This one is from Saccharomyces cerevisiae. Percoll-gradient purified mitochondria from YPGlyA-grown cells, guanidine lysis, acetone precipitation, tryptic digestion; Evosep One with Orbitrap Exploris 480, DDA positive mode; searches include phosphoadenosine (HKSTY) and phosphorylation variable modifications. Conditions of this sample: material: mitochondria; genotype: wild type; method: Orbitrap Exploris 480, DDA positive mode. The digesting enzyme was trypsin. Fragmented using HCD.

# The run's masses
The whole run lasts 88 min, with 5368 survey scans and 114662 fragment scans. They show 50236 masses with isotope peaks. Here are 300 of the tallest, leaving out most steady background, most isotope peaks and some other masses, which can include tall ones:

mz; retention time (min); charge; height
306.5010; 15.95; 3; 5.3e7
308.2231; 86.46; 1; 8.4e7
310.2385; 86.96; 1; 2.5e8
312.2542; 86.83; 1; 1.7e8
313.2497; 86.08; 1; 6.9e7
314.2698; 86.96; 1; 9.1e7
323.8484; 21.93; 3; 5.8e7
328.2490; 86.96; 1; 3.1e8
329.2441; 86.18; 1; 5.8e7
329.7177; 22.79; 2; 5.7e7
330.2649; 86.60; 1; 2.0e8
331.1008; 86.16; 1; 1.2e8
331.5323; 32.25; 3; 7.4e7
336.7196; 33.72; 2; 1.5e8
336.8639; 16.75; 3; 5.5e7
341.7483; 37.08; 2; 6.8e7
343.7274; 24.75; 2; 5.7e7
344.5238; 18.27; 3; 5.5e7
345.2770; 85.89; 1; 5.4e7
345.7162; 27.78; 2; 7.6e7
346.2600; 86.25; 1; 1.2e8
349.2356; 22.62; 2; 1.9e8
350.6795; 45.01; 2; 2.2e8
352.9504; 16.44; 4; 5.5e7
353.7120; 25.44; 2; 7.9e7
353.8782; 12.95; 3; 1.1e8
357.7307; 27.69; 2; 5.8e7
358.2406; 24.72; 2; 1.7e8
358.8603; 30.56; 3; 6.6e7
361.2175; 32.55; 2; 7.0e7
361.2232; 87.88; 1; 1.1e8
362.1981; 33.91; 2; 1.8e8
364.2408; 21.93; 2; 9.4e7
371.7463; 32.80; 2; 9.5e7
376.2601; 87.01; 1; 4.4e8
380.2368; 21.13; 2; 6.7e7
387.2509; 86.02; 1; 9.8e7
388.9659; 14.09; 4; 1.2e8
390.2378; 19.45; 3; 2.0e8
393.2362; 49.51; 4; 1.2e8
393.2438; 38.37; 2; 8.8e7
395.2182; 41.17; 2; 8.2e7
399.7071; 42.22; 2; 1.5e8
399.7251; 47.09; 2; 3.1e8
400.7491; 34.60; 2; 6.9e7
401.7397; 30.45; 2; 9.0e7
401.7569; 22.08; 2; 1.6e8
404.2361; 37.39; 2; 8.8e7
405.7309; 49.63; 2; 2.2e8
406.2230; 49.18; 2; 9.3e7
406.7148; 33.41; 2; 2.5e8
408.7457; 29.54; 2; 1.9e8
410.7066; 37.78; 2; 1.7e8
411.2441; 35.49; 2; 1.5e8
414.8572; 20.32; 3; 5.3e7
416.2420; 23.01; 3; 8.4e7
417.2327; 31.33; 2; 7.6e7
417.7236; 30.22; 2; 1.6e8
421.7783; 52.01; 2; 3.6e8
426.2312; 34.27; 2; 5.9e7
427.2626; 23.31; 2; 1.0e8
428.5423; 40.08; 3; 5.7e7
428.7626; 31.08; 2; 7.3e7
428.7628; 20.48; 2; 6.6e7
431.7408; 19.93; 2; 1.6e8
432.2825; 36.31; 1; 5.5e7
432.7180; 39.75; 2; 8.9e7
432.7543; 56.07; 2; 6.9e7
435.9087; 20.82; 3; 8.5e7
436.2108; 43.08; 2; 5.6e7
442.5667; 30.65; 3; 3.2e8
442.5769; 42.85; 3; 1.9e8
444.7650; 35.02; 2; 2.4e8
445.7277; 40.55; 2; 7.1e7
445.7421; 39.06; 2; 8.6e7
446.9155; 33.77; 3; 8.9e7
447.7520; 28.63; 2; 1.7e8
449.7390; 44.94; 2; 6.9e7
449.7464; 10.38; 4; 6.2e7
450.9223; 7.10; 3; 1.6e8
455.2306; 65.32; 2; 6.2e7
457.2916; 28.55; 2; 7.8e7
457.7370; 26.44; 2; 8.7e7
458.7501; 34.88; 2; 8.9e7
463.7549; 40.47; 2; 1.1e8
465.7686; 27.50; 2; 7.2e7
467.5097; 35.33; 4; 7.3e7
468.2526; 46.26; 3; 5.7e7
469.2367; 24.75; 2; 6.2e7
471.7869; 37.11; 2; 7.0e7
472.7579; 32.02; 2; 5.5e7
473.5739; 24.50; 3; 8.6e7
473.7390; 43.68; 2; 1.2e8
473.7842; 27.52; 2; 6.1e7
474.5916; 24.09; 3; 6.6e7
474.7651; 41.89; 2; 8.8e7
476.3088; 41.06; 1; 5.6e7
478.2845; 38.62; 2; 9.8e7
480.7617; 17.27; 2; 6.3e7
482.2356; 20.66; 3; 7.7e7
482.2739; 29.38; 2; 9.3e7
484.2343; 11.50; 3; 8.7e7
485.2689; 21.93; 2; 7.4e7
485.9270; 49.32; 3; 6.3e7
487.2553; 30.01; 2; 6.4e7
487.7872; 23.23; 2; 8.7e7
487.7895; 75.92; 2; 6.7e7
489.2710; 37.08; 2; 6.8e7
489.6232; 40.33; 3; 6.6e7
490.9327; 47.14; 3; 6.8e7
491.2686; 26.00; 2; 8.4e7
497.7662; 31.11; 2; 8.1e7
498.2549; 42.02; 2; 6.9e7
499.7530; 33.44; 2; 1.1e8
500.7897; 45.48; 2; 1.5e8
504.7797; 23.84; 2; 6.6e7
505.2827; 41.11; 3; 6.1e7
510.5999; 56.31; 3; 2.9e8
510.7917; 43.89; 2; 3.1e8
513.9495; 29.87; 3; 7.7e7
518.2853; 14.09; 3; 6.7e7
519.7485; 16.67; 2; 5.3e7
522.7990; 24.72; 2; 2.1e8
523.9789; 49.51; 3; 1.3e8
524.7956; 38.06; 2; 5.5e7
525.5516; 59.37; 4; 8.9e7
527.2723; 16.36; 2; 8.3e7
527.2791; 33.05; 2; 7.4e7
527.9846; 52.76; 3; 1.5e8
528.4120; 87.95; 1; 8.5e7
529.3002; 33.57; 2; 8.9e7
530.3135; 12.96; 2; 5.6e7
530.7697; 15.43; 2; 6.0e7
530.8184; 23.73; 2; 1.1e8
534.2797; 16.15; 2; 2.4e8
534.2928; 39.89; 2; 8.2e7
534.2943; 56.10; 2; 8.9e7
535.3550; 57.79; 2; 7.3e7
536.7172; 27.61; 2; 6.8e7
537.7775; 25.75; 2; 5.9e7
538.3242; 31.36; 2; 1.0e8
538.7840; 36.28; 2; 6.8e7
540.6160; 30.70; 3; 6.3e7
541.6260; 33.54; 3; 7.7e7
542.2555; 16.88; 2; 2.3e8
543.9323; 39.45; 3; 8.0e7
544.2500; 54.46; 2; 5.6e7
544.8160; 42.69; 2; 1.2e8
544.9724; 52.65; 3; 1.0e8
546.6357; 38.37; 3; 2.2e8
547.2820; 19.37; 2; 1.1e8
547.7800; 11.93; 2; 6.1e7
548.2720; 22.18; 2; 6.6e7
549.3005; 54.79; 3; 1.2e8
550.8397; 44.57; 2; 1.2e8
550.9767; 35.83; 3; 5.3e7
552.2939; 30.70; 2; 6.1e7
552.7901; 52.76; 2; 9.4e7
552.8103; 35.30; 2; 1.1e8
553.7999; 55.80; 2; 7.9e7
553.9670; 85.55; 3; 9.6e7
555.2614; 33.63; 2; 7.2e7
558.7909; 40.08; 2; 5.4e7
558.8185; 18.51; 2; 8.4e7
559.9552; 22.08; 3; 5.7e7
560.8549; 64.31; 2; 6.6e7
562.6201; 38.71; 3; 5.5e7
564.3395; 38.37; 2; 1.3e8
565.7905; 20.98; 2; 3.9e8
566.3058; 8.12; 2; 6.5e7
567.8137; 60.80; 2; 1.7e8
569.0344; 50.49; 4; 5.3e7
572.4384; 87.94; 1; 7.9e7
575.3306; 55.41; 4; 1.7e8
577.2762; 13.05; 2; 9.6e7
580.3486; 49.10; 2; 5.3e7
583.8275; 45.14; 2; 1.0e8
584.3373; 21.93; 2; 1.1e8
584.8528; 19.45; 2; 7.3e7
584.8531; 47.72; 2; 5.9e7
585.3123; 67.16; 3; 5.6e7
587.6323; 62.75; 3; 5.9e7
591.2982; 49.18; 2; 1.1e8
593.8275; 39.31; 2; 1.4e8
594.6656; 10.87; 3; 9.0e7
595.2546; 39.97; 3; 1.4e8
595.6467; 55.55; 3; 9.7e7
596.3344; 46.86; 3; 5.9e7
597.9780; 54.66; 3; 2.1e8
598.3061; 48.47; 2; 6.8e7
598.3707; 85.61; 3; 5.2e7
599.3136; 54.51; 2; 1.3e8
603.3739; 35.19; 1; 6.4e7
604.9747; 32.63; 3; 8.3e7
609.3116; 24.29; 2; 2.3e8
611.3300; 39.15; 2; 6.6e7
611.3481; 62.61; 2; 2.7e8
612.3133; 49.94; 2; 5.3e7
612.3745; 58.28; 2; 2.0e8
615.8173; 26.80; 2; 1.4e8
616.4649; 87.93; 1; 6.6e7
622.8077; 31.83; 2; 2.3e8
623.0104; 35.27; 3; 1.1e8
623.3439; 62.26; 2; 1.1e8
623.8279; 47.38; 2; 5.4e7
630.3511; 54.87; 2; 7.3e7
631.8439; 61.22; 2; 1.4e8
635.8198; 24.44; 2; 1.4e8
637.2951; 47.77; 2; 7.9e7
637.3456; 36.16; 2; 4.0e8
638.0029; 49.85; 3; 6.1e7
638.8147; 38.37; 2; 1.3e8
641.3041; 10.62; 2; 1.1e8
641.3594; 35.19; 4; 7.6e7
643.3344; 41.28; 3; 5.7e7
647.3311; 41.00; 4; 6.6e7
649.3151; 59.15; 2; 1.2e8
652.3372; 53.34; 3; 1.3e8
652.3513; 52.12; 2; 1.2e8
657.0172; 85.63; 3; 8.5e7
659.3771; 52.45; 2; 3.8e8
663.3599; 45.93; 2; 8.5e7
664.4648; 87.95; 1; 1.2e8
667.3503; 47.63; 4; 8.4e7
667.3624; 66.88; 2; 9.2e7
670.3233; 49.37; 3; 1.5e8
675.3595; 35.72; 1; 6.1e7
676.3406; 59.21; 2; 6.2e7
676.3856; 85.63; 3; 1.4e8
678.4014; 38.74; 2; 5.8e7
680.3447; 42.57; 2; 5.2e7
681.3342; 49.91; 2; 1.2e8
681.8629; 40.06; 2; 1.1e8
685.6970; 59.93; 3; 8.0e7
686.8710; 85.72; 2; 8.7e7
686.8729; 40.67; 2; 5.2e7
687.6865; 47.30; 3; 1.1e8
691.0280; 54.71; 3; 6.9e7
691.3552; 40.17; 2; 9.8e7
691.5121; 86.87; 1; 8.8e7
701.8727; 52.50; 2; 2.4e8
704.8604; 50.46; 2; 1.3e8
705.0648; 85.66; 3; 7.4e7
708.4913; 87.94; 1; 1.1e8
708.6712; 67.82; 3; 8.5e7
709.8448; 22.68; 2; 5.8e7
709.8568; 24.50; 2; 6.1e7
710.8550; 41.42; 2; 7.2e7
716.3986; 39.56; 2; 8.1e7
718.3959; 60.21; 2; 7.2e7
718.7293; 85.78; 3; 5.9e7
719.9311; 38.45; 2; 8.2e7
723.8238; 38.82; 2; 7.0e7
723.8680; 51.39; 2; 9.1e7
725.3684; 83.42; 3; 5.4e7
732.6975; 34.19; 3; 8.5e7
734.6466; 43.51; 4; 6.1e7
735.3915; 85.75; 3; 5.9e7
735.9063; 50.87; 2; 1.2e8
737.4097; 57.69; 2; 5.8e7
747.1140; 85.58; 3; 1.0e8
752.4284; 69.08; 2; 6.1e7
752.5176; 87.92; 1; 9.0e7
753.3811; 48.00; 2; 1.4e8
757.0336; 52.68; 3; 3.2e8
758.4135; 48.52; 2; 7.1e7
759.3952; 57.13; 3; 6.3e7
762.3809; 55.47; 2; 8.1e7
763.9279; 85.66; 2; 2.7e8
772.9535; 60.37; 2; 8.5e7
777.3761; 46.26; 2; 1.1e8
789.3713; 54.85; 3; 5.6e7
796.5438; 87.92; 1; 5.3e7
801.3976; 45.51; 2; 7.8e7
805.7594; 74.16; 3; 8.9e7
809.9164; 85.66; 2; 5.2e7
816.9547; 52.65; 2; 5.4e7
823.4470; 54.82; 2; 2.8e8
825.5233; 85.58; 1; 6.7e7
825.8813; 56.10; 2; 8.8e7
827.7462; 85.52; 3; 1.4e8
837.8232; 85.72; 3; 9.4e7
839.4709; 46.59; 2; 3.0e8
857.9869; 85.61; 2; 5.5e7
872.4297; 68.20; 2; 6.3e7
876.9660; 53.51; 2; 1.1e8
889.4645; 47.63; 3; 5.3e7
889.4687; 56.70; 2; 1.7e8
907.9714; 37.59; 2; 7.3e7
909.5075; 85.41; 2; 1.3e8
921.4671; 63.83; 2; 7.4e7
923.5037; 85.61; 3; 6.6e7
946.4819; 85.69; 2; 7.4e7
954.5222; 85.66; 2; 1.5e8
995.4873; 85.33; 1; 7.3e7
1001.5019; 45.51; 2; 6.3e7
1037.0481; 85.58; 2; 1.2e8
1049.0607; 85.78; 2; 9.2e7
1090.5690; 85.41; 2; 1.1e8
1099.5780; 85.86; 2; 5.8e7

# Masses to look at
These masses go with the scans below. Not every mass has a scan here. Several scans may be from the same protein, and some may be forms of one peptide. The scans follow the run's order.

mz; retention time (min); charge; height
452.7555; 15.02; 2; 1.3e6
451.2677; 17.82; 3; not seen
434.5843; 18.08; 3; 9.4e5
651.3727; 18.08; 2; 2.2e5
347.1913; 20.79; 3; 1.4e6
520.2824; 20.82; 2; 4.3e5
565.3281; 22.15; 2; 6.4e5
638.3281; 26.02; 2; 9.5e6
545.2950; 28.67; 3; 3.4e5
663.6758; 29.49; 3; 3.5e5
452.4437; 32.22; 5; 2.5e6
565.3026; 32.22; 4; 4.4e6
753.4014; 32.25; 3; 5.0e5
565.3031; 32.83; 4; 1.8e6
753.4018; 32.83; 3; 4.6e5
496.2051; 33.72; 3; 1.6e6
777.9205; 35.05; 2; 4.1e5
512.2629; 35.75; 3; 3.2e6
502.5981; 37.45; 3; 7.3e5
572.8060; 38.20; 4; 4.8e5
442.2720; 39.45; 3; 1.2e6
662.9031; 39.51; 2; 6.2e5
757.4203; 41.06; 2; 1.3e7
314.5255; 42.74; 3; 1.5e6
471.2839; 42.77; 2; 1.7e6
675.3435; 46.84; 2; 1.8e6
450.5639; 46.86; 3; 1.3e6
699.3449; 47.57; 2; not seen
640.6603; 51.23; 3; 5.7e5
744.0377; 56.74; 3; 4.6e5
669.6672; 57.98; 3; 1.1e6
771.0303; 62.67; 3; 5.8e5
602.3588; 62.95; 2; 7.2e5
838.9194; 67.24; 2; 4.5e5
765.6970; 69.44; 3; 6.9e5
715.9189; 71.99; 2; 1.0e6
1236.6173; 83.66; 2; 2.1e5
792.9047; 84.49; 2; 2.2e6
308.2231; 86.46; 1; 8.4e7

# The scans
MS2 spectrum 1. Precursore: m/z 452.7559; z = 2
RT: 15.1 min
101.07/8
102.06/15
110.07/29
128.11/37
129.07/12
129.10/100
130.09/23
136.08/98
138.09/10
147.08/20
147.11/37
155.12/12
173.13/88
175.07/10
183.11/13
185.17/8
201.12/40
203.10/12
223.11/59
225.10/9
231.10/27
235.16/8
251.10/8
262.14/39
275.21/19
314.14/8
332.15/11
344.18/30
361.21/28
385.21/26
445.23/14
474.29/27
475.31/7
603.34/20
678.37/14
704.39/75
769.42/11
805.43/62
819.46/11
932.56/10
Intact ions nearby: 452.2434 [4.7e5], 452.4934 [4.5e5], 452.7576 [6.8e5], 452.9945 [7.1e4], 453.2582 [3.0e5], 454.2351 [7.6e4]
Fragment matches: y1 147.11; y2 262.14; y3 361.21; y4 474.29; y5 603.34; y6 704.39; y7 805.43; b2 201.12; y1-H2O 129.10; y1-NH3 130.09; y3-NH3 344.18; b2-H2O 183.11; a2 173.13; int(TT) 203.10; int(TE) 231.10; int(TTE-H2O) 314.14; int(TTE) 332.15; int(TTEL) 445.23; Imm-E 102.06
Best hit: VTTELVDK - 0.99
Protein: rRNA methyltransferase 1, mitochondrial (MRM1, P25270)

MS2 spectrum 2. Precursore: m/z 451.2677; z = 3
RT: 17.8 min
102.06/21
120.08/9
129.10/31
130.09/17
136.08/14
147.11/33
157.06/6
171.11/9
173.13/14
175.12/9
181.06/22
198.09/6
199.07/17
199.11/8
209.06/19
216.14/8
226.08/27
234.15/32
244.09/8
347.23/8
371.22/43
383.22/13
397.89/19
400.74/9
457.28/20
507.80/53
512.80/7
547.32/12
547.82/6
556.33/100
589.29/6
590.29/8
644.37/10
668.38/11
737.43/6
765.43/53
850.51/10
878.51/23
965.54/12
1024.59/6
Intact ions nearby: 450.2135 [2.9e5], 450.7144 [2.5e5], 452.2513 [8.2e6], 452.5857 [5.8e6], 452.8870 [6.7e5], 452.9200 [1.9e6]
Fragment matches: y1 147.11; y7 765.43; y7++ 383.22; y9 965.54; y10++ 547.32; b7++ 400.74; b8++ 457.28; y1-H2O 129.10; y1-NH3 130.09
Best hit: TRKLSVDLPGHK with an M+1 precursor - 0.85; else none of these - 0.15
Protein: Ribosome assembly protein 4 (RSA4, P25382)

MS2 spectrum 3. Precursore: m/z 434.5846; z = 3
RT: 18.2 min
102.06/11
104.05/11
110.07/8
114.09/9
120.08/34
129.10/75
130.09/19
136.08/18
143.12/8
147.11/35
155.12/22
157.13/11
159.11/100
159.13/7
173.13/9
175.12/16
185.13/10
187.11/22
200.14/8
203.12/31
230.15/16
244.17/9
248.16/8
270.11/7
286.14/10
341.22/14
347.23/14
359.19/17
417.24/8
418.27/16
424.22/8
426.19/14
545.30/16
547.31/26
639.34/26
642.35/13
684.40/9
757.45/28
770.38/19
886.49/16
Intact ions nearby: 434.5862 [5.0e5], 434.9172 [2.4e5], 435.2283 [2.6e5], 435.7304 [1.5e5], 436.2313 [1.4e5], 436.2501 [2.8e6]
Fragment matches: y1 147.11; y3 347.23; y4 418.27; y5 547.31; y7 757.45; y8 886.49; b2 187.11; b5 545.30; b6 642.35; y1-H2O 129.10; y1-NH3 130.09; a2 159.11; int(TK) 230.15; int(TKE) 359.19; Imm-E 102.06
Best hit: SVTKEPIEASIK - 0.99
Protein: Protein ARG5,6, mitochondrial (ARG5,6, Q01217)

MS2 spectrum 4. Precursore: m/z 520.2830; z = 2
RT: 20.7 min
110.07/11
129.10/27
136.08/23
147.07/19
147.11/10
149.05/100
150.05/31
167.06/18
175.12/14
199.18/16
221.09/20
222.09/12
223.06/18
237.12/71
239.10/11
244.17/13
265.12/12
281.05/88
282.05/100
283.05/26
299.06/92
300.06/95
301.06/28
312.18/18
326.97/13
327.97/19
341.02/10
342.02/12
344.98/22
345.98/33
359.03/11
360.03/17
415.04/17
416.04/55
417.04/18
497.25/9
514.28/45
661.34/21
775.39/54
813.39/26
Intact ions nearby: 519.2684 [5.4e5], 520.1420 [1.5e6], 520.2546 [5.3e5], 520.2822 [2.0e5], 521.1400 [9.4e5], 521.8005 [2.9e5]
Fragment matches: y1 175.12; y2 312.18; y7 813.39; a2 199.18; Imm-H 110.07
Best hit: IIDLSADHR - 0.90
Protein: Protein ARG5,6, mitochondrial (ARG5,6, Q01217)

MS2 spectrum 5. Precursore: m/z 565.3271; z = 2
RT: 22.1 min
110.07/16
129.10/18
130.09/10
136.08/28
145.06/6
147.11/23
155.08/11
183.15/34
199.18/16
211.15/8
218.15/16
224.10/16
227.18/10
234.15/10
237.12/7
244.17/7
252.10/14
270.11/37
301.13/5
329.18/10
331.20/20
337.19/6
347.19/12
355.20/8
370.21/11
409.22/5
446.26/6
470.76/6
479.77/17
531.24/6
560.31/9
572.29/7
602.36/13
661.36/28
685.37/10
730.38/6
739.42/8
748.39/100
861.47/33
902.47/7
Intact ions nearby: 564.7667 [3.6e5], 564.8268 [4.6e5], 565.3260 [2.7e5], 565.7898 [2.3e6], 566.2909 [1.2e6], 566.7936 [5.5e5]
Fragment matches: y1 147.11; y2 234.15; y3 331.20; y6 602.36; y7 739.42; y7++ 370.21; y8 902.47; b2 227.18; b6 685.37; y1-H2O 129.10; y1-NH3 130.09; a2 199.18; int(HGTI) 409.22; Imm-H 110.07; Imm-Y 136.08
Best hit: LLYHGTIPSK with an M+1 precursor - 0.99
Protein: rRNA methyltransferase 1, mitochondrial (MRM1, P25270)

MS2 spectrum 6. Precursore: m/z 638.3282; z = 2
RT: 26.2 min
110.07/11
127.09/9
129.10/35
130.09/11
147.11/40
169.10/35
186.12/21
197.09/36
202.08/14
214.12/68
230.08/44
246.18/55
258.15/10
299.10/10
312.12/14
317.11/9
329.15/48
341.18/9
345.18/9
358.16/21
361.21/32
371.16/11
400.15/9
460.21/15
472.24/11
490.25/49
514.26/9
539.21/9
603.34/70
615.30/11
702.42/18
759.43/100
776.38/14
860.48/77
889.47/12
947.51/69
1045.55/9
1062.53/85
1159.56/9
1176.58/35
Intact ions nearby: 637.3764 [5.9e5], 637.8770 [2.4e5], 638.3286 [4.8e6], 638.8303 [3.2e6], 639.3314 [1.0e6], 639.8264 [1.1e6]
Fragment matches: y1 147.11; y2 246.18; y3 361.21; y4 490.25; y5 603.34; y7 759.43; y8 860.48; y9 947.51; y10 1062.53; y11 1176.58; b2 214.12; b3 329.15; y1-H2O 129.10; y1-NH3 130.09; y4-H2O 472.24; y11-NH3 1159.56; b2-NH3 197.09; b3-NH3 312.12; a2 186.12; int(ND-CO) 202.08; int(ND) 230.08; int(TGV) 258.15; int(NDS-H2O) 299.10; int(NDS) 317.11; int(STGV) 345.18; int(IED) 358.16
Best hit: VNDSTGVIEDVK - 0.99
Protein: Iron sulfur cluster assembly protein 1, mitochondrial (ISU1, Q03020)

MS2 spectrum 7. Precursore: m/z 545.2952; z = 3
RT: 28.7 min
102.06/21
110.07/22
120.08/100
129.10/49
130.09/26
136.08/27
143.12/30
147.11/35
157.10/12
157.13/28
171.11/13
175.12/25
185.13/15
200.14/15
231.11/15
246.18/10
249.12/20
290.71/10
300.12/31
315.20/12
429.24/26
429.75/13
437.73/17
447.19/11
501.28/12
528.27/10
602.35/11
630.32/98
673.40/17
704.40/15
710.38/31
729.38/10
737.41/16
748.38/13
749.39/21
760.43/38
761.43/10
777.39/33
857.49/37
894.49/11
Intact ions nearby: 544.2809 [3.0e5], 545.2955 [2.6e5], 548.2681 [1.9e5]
Fragment matches: y1 147.11; y6 673.40; y7 760.43; y8 857.49; y8++ 429.24; b5 501.28; b6 630.32; b7 777.39; b8++ 437.73; y1-H2O 129.10; y1-NH3 130.09; y3-NH3++ 200.14; a7 749.39; int(IG-CO) 143.12; int(AL-CO) 157.13; int(IG) 171.11; int(AL) 185.13; Imm-E 102.06; Imm-F 120.08
Best hit: RSSIGEFPSADALRK - 0.90
Protein: Protein ARG5,6, mitochondrial (ARG5,6, Q01217)

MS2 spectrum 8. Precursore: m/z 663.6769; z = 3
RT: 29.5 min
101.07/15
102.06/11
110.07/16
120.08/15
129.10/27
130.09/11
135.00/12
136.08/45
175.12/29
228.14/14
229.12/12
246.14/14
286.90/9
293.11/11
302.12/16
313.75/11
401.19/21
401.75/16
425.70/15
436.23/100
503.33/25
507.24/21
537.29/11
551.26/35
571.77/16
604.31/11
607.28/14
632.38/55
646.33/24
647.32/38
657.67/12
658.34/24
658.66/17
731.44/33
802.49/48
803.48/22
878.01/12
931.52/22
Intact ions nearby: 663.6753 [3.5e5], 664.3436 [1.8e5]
Fragment matches: y1 175.12; y4 503.33; y5 632.38; y6 731.44; y7 802.49; y7++ 401.75; y8 931.52; a1 101.07; parent-H2O+++ 657.67; Imm-E 102.06; Imm-H 110.07; Imm-Y 136.08
Best hit: QTDHKEGVYEAVESLKR - 0.90
Protein: Isocitrate dehydrogenase [NAD] subunit 1, mitochondrial (IDH1, P28834)

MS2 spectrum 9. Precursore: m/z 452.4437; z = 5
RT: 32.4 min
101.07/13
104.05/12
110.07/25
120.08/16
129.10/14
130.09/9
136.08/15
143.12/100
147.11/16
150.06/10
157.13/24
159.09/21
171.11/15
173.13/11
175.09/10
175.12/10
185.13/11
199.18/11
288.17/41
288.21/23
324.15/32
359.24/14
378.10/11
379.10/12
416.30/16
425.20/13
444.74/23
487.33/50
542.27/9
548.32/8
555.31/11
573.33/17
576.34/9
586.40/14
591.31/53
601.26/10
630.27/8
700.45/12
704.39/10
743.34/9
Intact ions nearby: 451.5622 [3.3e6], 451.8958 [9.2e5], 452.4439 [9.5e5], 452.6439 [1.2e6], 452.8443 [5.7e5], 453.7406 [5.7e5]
Fragment matches: y1 147.11; y3 416.30; y4 487.33; y5 586.40; y6 700.45; y11++ 576.34; y16+++ 555.31; b2 171.11; y1-H2O 129.10; y1-NH3 130.09; a2 143.12; int(WHT) 425.20; Imm-Q 101.07; Imm-H 110.07; Imm-W 159.09
Best hit: GLWHTPADQTGHGSLNVALRK - 0.90
Protein: Isocitrate dehydrogenase [NAD] subunit 1, mitochondrial (IDH1, P28834)

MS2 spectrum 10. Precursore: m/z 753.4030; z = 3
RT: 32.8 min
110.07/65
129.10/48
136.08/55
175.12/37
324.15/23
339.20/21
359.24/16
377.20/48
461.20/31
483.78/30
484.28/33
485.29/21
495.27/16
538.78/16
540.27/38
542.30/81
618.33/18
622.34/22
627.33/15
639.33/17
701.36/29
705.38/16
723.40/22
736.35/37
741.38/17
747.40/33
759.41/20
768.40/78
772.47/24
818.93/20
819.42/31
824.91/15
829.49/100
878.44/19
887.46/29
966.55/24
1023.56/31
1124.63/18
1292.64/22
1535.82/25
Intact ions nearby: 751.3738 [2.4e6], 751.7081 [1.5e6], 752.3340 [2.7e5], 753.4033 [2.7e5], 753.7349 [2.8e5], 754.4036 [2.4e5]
Fragment matches: y1 175.12; y3 359.24; y7 772.47; y8 829.49; y9 966.55; y9++ 483.78; y10 1023.56; y11 1124.63; y15 1535.82; y15++ 768.40; y16++ 818.93; y17++ 887.46; b4 485.29; b5 622.34; b6 723.40; b12 1292.64; y12-NH3++ 618.33; y17-H2O++ 878.44; b6-H2O 705.38; parent-H2O+++ 747.40; int(WH) 324.15; Imm-H 110.07; y9++ isotope 484.28; y16++ isotope 819.42
Best hit: KGLWHTPADQTGHGSLNVALR - 0.99
Protein: Isocitrate dehydrogenase [NAD] subunit 1, mitochondrial (IDH1, P28834)

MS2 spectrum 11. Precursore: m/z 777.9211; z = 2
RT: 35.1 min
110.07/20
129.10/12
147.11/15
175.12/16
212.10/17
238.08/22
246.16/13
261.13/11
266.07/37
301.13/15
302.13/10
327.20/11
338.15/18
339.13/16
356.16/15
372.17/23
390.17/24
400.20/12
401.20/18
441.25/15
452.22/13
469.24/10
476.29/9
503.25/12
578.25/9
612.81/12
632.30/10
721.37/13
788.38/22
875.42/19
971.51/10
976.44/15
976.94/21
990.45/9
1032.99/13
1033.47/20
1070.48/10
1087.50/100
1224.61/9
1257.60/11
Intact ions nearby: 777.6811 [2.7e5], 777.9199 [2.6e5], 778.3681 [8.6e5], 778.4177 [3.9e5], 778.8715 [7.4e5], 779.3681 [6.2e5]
Fragment matches: y1 147.11; y9 971.51; b3 372.17; b6 721.37; b11 1224.61; b11++ 612.81; y1-H2O 129.10; Imm-H 110.07
Best hit: SFHVLHLSSTDIAK - 0.90
Protein: ATPase expression protein 1, mitochondrial (AEP1, P32493)

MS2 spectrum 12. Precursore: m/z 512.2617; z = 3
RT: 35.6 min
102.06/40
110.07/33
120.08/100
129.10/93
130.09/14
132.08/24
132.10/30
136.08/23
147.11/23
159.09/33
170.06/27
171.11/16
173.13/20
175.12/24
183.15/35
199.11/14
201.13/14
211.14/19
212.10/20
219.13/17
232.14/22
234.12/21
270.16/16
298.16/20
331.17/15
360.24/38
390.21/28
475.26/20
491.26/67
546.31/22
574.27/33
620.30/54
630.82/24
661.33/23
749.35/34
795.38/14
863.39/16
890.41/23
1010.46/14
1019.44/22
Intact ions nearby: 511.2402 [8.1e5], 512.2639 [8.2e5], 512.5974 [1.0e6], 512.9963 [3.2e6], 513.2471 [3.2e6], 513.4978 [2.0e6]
Fragment matches: y1 175.12; y3 390.21; y4 491.26; y5 620.30; y6 749.35; y7 863.39; y8 1010.46; b2-NH3 298.16; Imm-E 102.06; Imm-F 120.08; Imm-W 159.09
Best hit: WKPIFNEETTNR - 0.99
Protein: Rhomboid protein 1, mitochondrial (PCP1, P53259)

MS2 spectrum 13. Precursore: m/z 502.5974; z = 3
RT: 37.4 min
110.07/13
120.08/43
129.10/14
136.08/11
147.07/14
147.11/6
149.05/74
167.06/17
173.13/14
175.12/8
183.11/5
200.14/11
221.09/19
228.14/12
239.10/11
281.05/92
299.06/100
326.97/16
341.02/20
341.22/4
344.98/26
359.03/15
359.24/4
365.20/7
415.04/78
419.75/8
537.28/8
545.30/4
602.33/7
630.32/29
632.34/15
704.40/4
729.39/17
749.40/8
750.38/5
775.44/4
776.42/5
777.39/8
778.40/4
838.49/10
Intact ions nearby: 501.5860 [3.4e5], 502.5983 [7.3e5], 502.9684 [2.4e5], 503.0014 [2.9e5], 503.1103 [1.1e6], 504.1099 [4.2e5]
Against scan 7, the neutral mass is about 128.09 Da lighter. Recurring here: scan 7's b6 and b7. Moved by the same mass, divided by the ion's charge: scan 7's y6 to 545.30 (y5 here), y7 to 632.34 (y6 here), y8 to 729.39 (y7 here), y8++ to 365.20 (y7++ here).
Fragment matches: y1 175.12; y3 359.24; y5 545.30; y6 632.34; y7 729.39; y7++ 365.20; b6 630.32; b7 777.39; a6 602.33; a7 749.40; Imm-F 120.08
Best hit: RSSIGEFPSADALR - 0.90
Protein: Protein ARG5,6, mitochondrial (ARG5,6, Q01217)

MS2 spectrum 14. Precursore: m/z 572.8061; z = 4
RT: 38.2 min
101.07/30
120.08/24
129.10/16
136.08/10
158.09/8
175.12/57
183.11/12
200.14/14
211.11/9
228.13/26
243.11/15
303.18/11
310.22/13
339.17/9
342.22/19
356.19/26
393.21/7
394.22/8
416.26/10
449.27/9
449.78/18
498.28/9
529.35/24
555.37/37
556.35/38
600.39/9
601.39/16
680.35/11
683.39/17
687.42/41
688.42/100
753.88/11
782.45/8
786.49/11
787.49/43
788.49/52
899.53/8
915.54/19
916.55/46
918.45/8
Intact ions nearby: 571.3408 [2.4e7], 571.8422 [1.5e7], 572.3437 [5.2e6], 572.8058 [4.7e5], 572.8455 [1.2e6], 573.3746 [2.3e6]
Fragment matches: y11++ 680.35; y12++ 753.88; b7 683.39; b8 782.45; y1-H2O 129.10; Imm-F 120.08; Imm-Y 136.08
Best hit: ARPITSGVFTADYLDKDKYK - 0.60; else none of these - 0.40
Protein: Protein ARG5,6, mitochondrial (ARG5,6, Q01217), if the peptide is right

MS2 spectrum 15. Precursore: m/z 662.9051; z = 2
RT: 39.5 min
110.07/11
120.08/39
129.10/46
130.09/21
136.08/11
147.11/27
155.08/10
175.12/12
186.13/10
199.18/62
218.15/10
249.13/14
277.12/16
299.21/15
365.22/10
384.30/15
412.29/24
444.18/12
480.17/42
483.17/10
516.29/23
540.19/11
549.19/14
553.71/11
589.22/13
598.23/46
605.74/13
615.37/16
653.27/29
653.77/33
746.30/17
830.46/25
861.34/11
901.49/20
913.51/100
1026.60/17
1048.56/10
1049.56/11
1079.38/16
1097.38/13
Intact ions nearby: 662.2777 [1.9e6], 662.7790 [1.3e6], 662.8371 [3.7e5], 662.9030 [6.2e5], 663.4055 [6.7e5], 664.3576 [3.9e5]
Fragment matches: y1 175.12; y8 913.51; y9 1026.60; b2 186.13; b3 299.21; b4 412.29; a4 384.30
Best hit: KGILPEATIINR - 0.90
Protein: ATPase expression protein 1, mitochondrial (AEP1, P32493)

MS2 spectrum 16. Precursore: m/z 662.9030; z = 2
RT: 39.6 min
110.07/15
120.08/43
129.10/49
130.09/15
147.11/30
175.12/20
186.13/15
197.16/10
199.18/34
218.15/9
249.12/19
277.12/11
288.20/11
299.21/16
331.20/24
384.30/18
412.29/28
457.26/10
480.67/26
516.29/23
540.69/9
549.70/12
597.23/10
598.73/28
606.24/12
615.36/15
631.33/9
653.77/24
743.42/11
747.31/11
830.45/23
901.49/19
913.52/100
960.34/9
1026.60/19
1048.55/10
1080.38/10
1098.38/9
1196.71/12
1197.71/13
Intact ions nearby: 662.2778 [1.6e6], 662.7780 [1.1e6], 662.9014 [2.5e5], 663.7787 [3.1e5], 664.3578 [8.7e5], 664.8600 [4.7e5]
The same precursor as scan 15 and at about the same time. Shared peaks include that scan's b2, b3, b4, y1, y8 and y9.
Fragment matches: y1 175.12; y8 913.52; y8++ 457.26; y9 1026.60; y11 1196.71; b2 186.13; b3 299.21; b4 412.29; a4 384.30; y11 isotope 1197.71
Best hit: KGILPEATIINR - 0.90
Protein: ATPase expression protein 1, mitochondrial (AEP1, P32493)

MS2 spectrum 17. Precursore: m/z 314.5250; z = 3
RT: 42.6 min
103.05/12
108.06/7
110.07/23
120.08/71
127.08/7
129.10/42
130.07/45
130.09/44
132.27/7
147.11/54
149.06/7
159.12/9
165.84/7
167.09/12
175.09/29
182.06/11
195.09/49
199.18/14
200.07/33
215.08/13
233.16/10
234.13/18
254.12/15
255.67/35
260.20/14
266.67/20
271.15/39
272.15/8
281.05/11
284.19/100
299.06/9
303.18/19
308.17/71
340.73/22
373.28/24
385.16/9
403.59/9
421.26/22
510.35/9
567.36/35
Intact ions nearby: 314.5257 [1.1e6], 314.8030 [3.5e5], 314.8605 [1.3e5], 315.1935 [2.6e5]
Fragment matches: y1 147.11; y2 260.20; y3 373.28; y4++ 255.67; y5 567.36; y5++ 284.19; y6++ 340.73; y1-H2O 129.10; y1-NH3 130.09; a2 234.13; int(GH-CO) 167.09; int(GH) 195.09; int(LGH) 308.17; int(LGHL) 421.26; Imm-H 110.07; Imm-F 120.08
Best hit: NFLGHLIK - 0.99
Protein: ATPase expression protein 1, mitochondrial (AEP1, P32493)

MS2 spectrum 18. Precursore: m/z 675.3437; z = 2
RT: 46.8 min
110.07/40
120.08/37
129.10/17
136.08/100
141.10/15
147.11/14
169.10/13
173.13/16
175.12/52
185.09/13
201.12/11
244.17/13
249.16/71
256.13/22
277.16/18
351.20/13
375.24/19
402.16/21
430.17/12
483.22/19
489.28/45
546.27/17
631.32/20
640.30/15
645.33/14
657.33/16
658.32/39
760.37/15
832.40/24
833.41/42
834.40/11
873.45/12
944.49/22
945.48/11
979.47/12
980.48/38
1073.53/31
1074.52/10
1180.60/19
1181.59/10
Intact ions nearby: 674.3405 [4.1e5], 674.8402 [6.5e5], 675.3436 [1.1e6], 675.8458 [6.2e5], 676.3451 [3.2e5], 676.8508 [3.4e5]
Fragment matches: y1 147.11; y4 546.27; y5 645.33; y6 760.37; y7 873.45; y8 944.49; y9 1073.53; b2 277.16; y1-H2O 129.10; a2 249.16; Imm-H 110.07; Imm-F 120.08; Imm-Y 136.08
Best hit: YLEAIDVHFDK - 0.99
Protein: ATPase expression protein 1, mitochondrial (AEP1, P32493)

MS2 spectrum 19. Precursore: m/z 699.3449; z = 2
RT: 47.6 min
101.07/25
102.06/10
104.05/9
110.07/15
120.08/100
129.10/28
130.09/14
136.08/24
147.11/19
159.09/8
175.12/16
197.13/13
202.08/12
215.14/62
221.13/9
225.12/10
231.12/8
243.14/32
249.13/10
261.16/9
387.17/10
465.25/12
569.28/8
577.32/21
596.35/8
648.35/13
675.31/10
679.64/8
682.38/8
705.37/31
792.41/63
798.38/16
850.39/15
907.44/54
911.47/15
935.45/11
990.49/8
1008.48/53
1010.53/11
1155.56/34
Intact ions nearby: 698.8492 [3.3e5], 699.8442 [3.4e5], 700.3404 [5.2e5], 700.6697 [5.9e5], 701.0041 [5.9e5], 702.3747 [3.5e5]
Fragment matches: y1 175.12; y5 577.32; y6 648.35; y7 705.37; y8 792.41; y9 907.44; y10 1008.48; y11 1155.56; b2 243.14; b2-H2O 225.12; a1 102.06; a2 215.14; int(FT-CO) 221.13; int(FT-H2O) 231.12; int(FT) 249.13; int(LF) 261.16; Imm-M 104.05; Imm-F 120.08
Best hit: ELFTDSGAGTMIR - 0.99
Protein: Protein ARG5,6, mitochondrial (ARG5,6, Q01217)
Probable co-eluting peptide: NSNAVIFGEGFNK, charge 2, m/z 698.85; its peaks: y1 147.11; b2 202.08; b4 387.17; y4 465.25; y7 798.38; y8 911.47

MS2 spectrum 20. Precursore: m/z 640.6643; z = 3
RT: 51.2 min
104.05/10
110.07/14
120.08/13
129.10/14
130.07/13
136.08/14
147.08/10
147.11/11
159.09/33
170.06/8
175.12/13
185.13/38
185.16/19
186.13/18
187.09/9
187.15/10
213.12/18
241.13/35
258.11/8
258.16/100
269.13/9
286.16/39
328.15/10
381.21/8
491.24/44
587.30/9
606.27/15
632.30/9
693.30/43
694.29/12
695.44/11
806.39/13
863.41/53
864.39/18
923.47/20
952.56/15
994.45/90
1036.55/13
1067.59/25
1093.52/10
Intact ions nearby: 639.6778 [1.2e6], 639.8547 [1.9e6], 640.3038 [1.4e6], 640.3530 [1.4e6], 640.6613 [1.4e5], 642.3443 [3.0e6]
Fragment matches: y1 175.12; y8 923.47; y9 1036.55; y10++ 587.30; b3-H2O 258.11; a2 147.08; Imm-M 104.05; Imm-H 110.07; Imm-Y 136.08
Best hit: SSTLMLNHLGLNEYATR - 0.75; else none of these - 0.25
Protein: Isocitrate dehydrogenase [NAD] subunit 1, mitochondrial (IDH1, P28834), if the peptide is right

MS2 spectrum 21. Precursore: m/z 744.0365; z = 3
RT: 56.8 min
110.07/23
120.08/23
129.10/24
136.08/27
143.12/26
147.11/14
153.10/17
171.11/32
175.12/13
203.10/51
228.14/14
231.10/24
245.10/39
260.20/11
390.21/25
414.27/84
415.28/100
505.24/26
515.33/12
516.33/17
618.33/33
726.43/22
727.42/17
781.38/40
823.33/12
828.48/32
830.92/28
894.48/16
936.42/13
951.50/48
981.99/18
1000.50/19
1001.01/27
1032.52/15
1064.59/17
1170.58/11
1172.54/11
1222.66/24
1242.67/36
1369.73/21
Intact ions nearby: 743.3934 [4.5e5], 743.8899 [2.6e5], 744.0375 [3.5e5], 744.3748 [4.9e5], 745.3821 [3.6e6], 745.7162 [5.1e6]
Fragment matches: y1 147.11; y2 260.20; y8 828.48; y19++ 1000.50; b2 231.10; y1-H2O 129.10; a2 203.10; Imm-H 110.07; Imm-F 120.08; y19++ isotope 1001.01
Best hit: TEGEFSGLEHESVPGVVESLK - 0.60; else none of these - 0.40
Protein: Isocitrate dehydrogenase [NAD] subunit 1, mitochondrial (IDH1, P28834), if the peptide is right

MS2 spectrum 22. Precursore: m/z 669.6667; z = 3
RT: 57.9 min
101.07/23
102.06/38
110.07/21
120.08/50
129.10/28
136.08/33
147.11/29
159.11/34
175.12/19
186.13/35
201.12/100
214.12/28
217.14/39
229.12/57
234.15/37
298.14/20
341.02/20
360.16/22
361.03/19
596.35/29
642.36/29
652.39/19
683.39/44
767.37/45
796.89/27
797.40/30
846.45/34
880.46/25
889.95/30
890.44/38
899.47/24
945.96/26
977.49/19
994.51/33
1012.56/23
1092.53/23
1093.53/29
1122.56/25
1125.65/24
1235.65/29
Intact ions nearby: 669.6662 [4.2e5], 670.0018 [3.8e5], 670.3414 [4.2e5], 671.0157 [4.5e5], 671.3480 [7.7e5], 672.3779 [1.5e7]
Fragment matches: y1 147.11; y2 234.15; y6 767.37; y7 880.46; y8 994.51; y9 1122.56; y10 1235.65; y13++ 796.89; y15++ 889.95; b2 229.12; y1-H2O 129.10; y8-NH3 977.49; y16-NH3++ 945.96; b3-H2O 298.14; a2 201.12; int(VN-CO) 186.13; int(VN) 214.12; Imm-Q 101.07; Imm-E 102.06; Imm-F 120.08
Best hit: VESVNNELQNIFDRDSK - 0.99
Protein: ATPase expression protein 1, mitochondrial (AEP1, P32493)

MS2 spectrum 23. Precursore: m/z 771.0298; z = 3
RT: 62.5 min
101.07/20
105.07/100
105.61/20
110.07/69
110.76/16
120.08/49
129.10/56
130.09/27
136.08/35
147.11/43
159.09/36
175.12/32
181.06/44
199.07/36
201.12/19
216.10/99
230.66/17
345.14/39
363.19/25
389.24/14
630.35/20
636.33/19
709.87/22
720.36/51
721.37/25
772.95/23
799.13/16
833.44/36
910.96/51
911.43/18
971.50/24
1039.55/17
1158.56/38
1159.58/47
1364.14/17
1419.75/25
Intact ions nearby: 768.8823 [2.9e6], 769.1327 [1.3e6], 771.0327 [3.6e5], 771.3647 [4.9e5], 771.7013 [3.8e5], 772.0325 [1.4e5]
Fragment matches: y1 147.11; y3 363.19; y7 720.36; y8 833.44; y12++ 636.33; y13++ 709.87; b2 216.10; b3 345.14; y1-H2O 129.10; y1-NH3 130.09; b2-NH3 199.07; Imm-Q 101.07; Imm-H 110.07; Imm-F 120.08; Imm-W 159.09
Best hit: SQEM(ox)GGWTFITSHLANATSEK - 0.90
Protein: rRNA methyltransferase 1, mitochondrial (MRM1, P25270)

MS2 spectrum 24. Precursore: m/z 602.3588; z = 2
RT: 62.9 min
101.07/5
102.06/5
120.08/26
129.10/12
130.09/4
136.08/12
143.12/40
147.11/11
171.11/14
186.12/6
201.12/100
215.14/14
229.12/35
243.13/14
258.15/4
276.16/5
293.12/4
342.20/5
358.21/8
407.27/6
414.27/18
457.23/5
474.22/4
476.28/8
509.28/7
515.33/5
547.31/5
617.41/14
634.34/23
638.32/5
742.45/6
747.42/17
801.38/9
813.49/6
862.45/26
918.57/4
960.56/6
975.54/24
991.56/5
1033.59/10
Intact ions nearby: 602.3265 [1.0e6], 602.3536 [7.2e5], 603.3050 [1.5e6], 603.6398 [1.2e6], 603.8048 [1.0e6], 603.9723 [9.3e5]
Fragment matches: y1 147.11; y3 407.27; y5 617.41; y8 918.57; y9 1033.59; b2 171.11; b5 474.22; y1-H2O 129.10; y1-NH3 130.09; a2 143.12; a3 258.15; int(PIF) 358.21; Imm-F 120.08
Best hit: AVDSTLPIFIK - 0.90
Protein: ATPase expression protein 1, mitochondrial (AEP1, P32493)
Probable co-eluting peptide: DILDISASLEK, charge 2, m/z 602.33; its peaks: b2 229.12; y2 276.16; b3 342.20; b4 457.23; y4 476.28; y5 547.31; y6 634.34; y7 747.42; y8 862.45; y9 975.54

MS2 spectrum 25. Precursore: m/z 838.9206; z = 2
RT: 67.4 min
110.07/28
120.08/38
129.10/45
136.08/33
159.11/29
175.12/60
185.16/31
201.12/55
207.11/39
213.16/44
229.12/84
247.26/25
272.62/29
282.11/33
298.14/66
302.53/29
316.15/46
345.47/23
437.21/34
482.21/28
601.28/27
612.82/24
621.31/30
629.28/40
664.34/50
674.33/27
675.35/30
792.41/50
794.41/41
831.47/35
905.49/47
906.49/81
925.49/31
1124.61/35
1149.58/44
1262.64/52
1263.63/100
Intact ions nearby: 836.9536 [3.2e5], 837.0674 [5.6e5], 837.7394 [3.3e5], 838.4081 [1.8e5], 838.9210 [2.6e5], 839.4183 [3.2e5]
Against scan 22, the neutral mass is about 330.15 Da lighter. The peaks in common include scan 22's b2. Shifted by that mass: scan 22's y6 to 437.21 (y3 here), y8 to 664.34 (y5 here), y9 to 792.41 (y6 here), y10 to 905.49 (y7 here).
Fragment matches: y1 175.12; y3 437.21; y5 664.34; y6 792.41; y7 905.49; y10 1262.64; b2 229.12; b3 316.15; b3-H2O 298.14; a2 201.12; Imm-F 120.08
Best hit: VESVNNELQNIFDR - 0.99
Protein: ATPase expression protein 1, mitochondrial (AEP1, P32493)

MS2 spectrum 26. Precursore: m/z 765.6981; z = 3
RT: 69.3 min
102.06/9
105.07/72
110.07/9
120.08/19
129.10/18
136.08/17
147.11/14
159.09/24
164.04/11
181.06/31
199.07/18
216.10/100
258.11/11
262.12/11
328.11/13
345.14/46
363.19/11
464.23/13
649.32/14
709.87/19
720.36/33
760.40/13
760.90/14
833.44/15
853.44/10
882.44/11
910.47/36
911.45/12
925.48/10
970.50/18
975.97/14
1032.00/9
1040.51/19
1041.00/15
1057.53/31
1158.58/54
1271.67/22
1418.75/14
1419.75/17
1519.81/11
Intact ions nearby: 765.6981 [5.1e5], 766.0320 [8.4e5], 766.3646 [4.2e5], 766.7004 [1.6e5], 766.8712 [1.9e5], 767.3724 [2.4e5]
Relative to scan 23, this peptide measures about 16.00 Da lighter. Shared peaks include scan 23's b2, b3, y1, y3, y7, y8 and y13++.
Fragment matches: y1 147.11; y3 363.19; y4 464.23; y6 649.32; y7 720.36; y8 833.44; y9 970.50; y10 1057.53; y11 1158.58; y12 1271.67; y13 1418.75; y13++ 709.87; y14 1519.81; y14++ 760.40; y15++ 853.44; y17++ 910.47; y18++ 975.97; y19++ 1040.51; b2 216.10; b3 345.14; y1-H2O 129.10; y19-NH3++ 1032.00; b2-NH3 199.07; b3-NH3 328.11; int(QE) 258.11; Imm-E 102.06; Imm-H 110.07; Imm-F 120.08; Imm-W 159.09; y14++ isotope 760.90; y13 isotope 1419.75
Best hit: SQEMGGWTFITSHLANATSEK - 0.99
Protein: rRNA methyltransferase 1, mitochondrial (MRM1, P25270)

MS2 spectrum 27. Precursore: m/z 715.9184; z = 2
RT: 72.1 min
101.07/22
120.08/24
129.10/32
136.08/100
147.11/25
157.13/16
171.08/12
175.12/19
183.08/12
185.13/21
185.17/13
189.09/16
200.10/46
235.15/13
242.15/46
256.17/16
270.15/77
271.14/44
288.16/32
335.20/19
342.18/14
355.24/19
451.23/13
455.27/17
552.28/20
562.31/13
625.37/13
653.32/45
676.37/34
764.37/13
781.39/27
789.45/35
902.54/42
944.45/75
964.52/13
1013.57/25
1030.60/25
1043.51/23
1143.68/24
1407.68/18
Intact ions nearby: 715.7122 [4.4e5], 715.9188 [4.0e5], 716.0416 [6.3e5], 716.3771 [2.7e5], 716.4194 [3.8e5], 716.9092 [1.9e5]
Fragment matches: y1 147.11; y3 335.20; y6 676.37; y7 789.45; y8 902.54; y9 1030.60; y10 1143.68; b2 189.09; b3 288.16; y1-H2O 129.10; y9-NH3 1013.57; b2-H2O 171.08; b3-H2O 270.15; int(LNN) 342.18; int(IQL) 355.24; int(LLNN) 455.27; Imm-Q 101.07
Best hit: STVIQLLNNISTK - 0.99
Protein: Protein ARG5,6, mitochondrial (ARG5,6, Q01217)

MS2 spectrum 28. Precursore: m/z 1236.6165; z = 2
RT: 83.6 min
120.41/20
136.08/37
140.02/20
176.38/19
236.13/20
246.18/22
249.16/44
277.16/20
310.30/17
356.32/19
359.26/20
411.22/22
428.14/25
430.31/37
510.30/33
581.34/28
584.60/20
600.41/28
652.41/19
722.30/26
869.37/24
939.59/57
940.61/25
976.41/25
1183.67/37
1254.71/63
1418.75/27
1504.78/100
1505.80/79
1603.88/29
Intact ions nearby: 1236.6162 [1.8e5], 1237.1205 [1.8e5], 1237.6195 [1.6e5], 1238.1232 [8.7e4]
Fragment matches: y2 246.18; y3 359.26; y4 430.31; y6 600.41; y9 939.59; y11 1183.67; y12 1254.71; y14 1504.78; y15 1603.88; b2 277.16; b6 722.30; b7 869.37; a2 249.16; int(PLEA) 411.22; int(PLEAV) 510.30; int(PLEAVA) 581.34; Imm-Y 136.08
Best hit: YLENSDFVSYADEPLEAVAIVK - 0.99
Protein: Protein ARG5,6, mitochondrial (ARG5,6, Q01217)

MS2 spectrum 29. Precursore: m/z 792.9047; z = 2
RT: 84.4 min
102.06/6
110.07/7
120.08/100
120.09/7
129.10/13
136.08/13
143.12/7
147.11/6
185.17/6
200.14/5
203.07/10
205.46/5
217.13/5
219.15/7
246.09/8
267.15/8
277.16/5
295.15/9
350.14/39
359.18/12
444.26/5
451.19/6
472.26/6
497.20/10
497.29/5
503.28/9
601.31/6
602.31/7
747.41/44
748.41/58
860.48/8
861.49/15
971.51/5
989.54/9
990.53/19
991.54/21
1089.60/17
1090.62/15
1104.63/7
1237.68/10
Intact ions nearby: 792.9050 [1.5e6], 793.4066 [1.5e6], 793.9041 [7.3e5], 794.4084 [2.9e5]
Fragment matches: y1 147.11; y5 503.28; y7 747.41; y8 860.48; y9 989.54; b2 203.07; b3 350.14; b4 497.20; y1-H2O 129.10; y9-H2O 971.51; int(FF-CO) 267.15; int(FF) 295.15; int(PFGG) 359.18; int(PFGGI) 472.26; Imm-E 102.06; Imm-F 120.08
Best hit: SDFFVEIPFGGIEK - 0.99
Protein: rRNA methyltransferase 1, mitochondrial (MRM1, P25270)

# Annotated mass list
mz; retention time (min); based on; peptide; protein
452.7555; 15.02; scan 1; VTTELVDK; MRM1
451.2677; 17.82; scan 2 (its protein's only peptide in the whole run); TRKLSVDLPGHK with an M+1 precursor; RSA4 (rests on one peptide)
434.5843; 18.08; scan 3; SVTKEPIEASIK; ARG5,6
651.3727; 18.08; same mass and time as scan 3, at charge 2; SVTKEPIEASIK; ARG5,6
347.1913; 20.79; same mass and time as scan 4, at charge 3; IIDLSADHR; ARG5,6
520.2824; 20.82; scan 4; IIDLSADHR; ARG5,6
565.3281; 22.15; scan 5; LLYHGTIPSK with an M+1 precursor; MRM1
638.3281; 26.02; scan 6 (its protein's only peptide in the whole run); VNDSTGVIEDVK; ISU1 (rests on one peptide)
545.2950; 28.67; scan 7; RSSIGEFPSADALRK; ARG5,6
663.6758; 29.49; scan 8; QTDHKEGVYEAVESLKR; IDH1
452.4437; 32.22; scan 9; GLWHTPADQTGHGSLNVALRK; IDH1
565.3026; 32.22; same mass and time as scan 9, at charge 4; GLWHTPADQTGHGSLNVALRK; IDH1
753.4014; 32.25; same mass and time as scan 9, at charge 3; GLWHTPADQTGHGSLNVALRK; IDH1
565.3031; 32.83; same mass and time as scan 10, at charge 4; KGLWHTPADQTGHGSLNVALR; IDH1
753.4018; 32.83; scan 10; KGLWHTPADQTGHGSLNVALR; IDH1
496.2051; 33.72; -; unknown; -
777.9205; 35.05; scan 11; SFHVLHLSSTDIAK; AEP1
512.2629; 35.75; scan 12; WKPIFNEETTNR; PCP1
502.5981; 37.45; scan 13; RSSIGEFPSADALR; ARG5,6
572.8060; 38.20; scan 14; ARPITSGVFTADYLDKDKYK (uncertain); ARG5,6, if the peptide is right
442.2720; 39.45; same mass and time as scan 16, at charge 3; KGILPEATIINR; AEP1
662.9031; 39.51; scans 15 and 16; KGILPEATIINR; AEP1
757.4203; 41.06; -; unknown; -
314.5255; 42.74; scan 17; NFLGHLIK; AEP1
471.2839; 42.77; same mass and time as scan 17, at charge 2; NFLGHLIK; AEP1
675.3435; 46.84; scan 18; YLEAIDVHFDK; AEP1
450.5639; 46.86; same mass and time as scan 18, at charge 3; YLEAIDVHFDK; AEP1
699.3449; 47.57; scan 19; ELFTDSGAGTMIR; ARG5,6
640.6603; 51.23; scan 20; SSTLMLNHLGLNEYATR (uncertain); IDH1, if the peptide is right
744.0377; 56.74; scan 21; TEGEFSGLEHESVPGVVESLK (uncertain); IDH1, if the peptide is right
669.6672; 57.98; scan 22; VESVNNELQNIFDRDSK; AEP1
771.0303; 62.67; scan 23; SQEM(ox)GGWTFITSHLANATSEK; MRM1
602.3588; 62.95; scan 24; AVDSTLPIFIK; AEP1
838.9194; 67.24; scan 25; VESVNNELQNIFDR; AEP1
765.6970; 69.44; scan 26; SQEMGGWTFITSHLANATSEK; MRM1
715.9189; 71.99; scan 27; STVIQLLNNISTK; ARG5,6
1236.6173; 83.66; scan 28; YLENSDFVSYADEPLEAVAIVK; ARG5,6
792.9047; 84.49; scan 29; SDFFVEIPFGGIEK; MRM1
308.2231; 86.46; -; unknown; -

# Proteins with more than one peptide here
- Scans 1, 5, 23, 26 and 29: 4 peptides of rRNA methyltransferase 1, mitochondrial (MRM1, P25270). These scans cover residues 147-156, 166-173, 310-330 and 370-383 of its 412 residues.
- Scans 3, 4, 7, 13, 19, 27 and 28: 7 peptides of Protein ARG5,6, mitochondrial (ARG5,6, Q01217). These scans cover residues 69-81, 216-227, 337-349, 357-371, 392-413 and 636-644 of its 863 residues. Scan 14 may belong here too.
- Scans 8, 9 and 10: 3 peptides of Isocitrate dehydrogenase [NAD] subunit 1, mitochondrial (IDH1, P28834). These scans cover residues 67-83 and 89-110 of its 360 residues. Scans 20 and 21 may belong here too.
- Scans 11, 15, 16, 17, 18, 22, 24 and 25: 7 peptides of ATPase expression protein 1, mitochondrial (AEP1, P32493). These scans cover residues 139-152, 173-189, 304-334 and 393-403 of its 518 residues.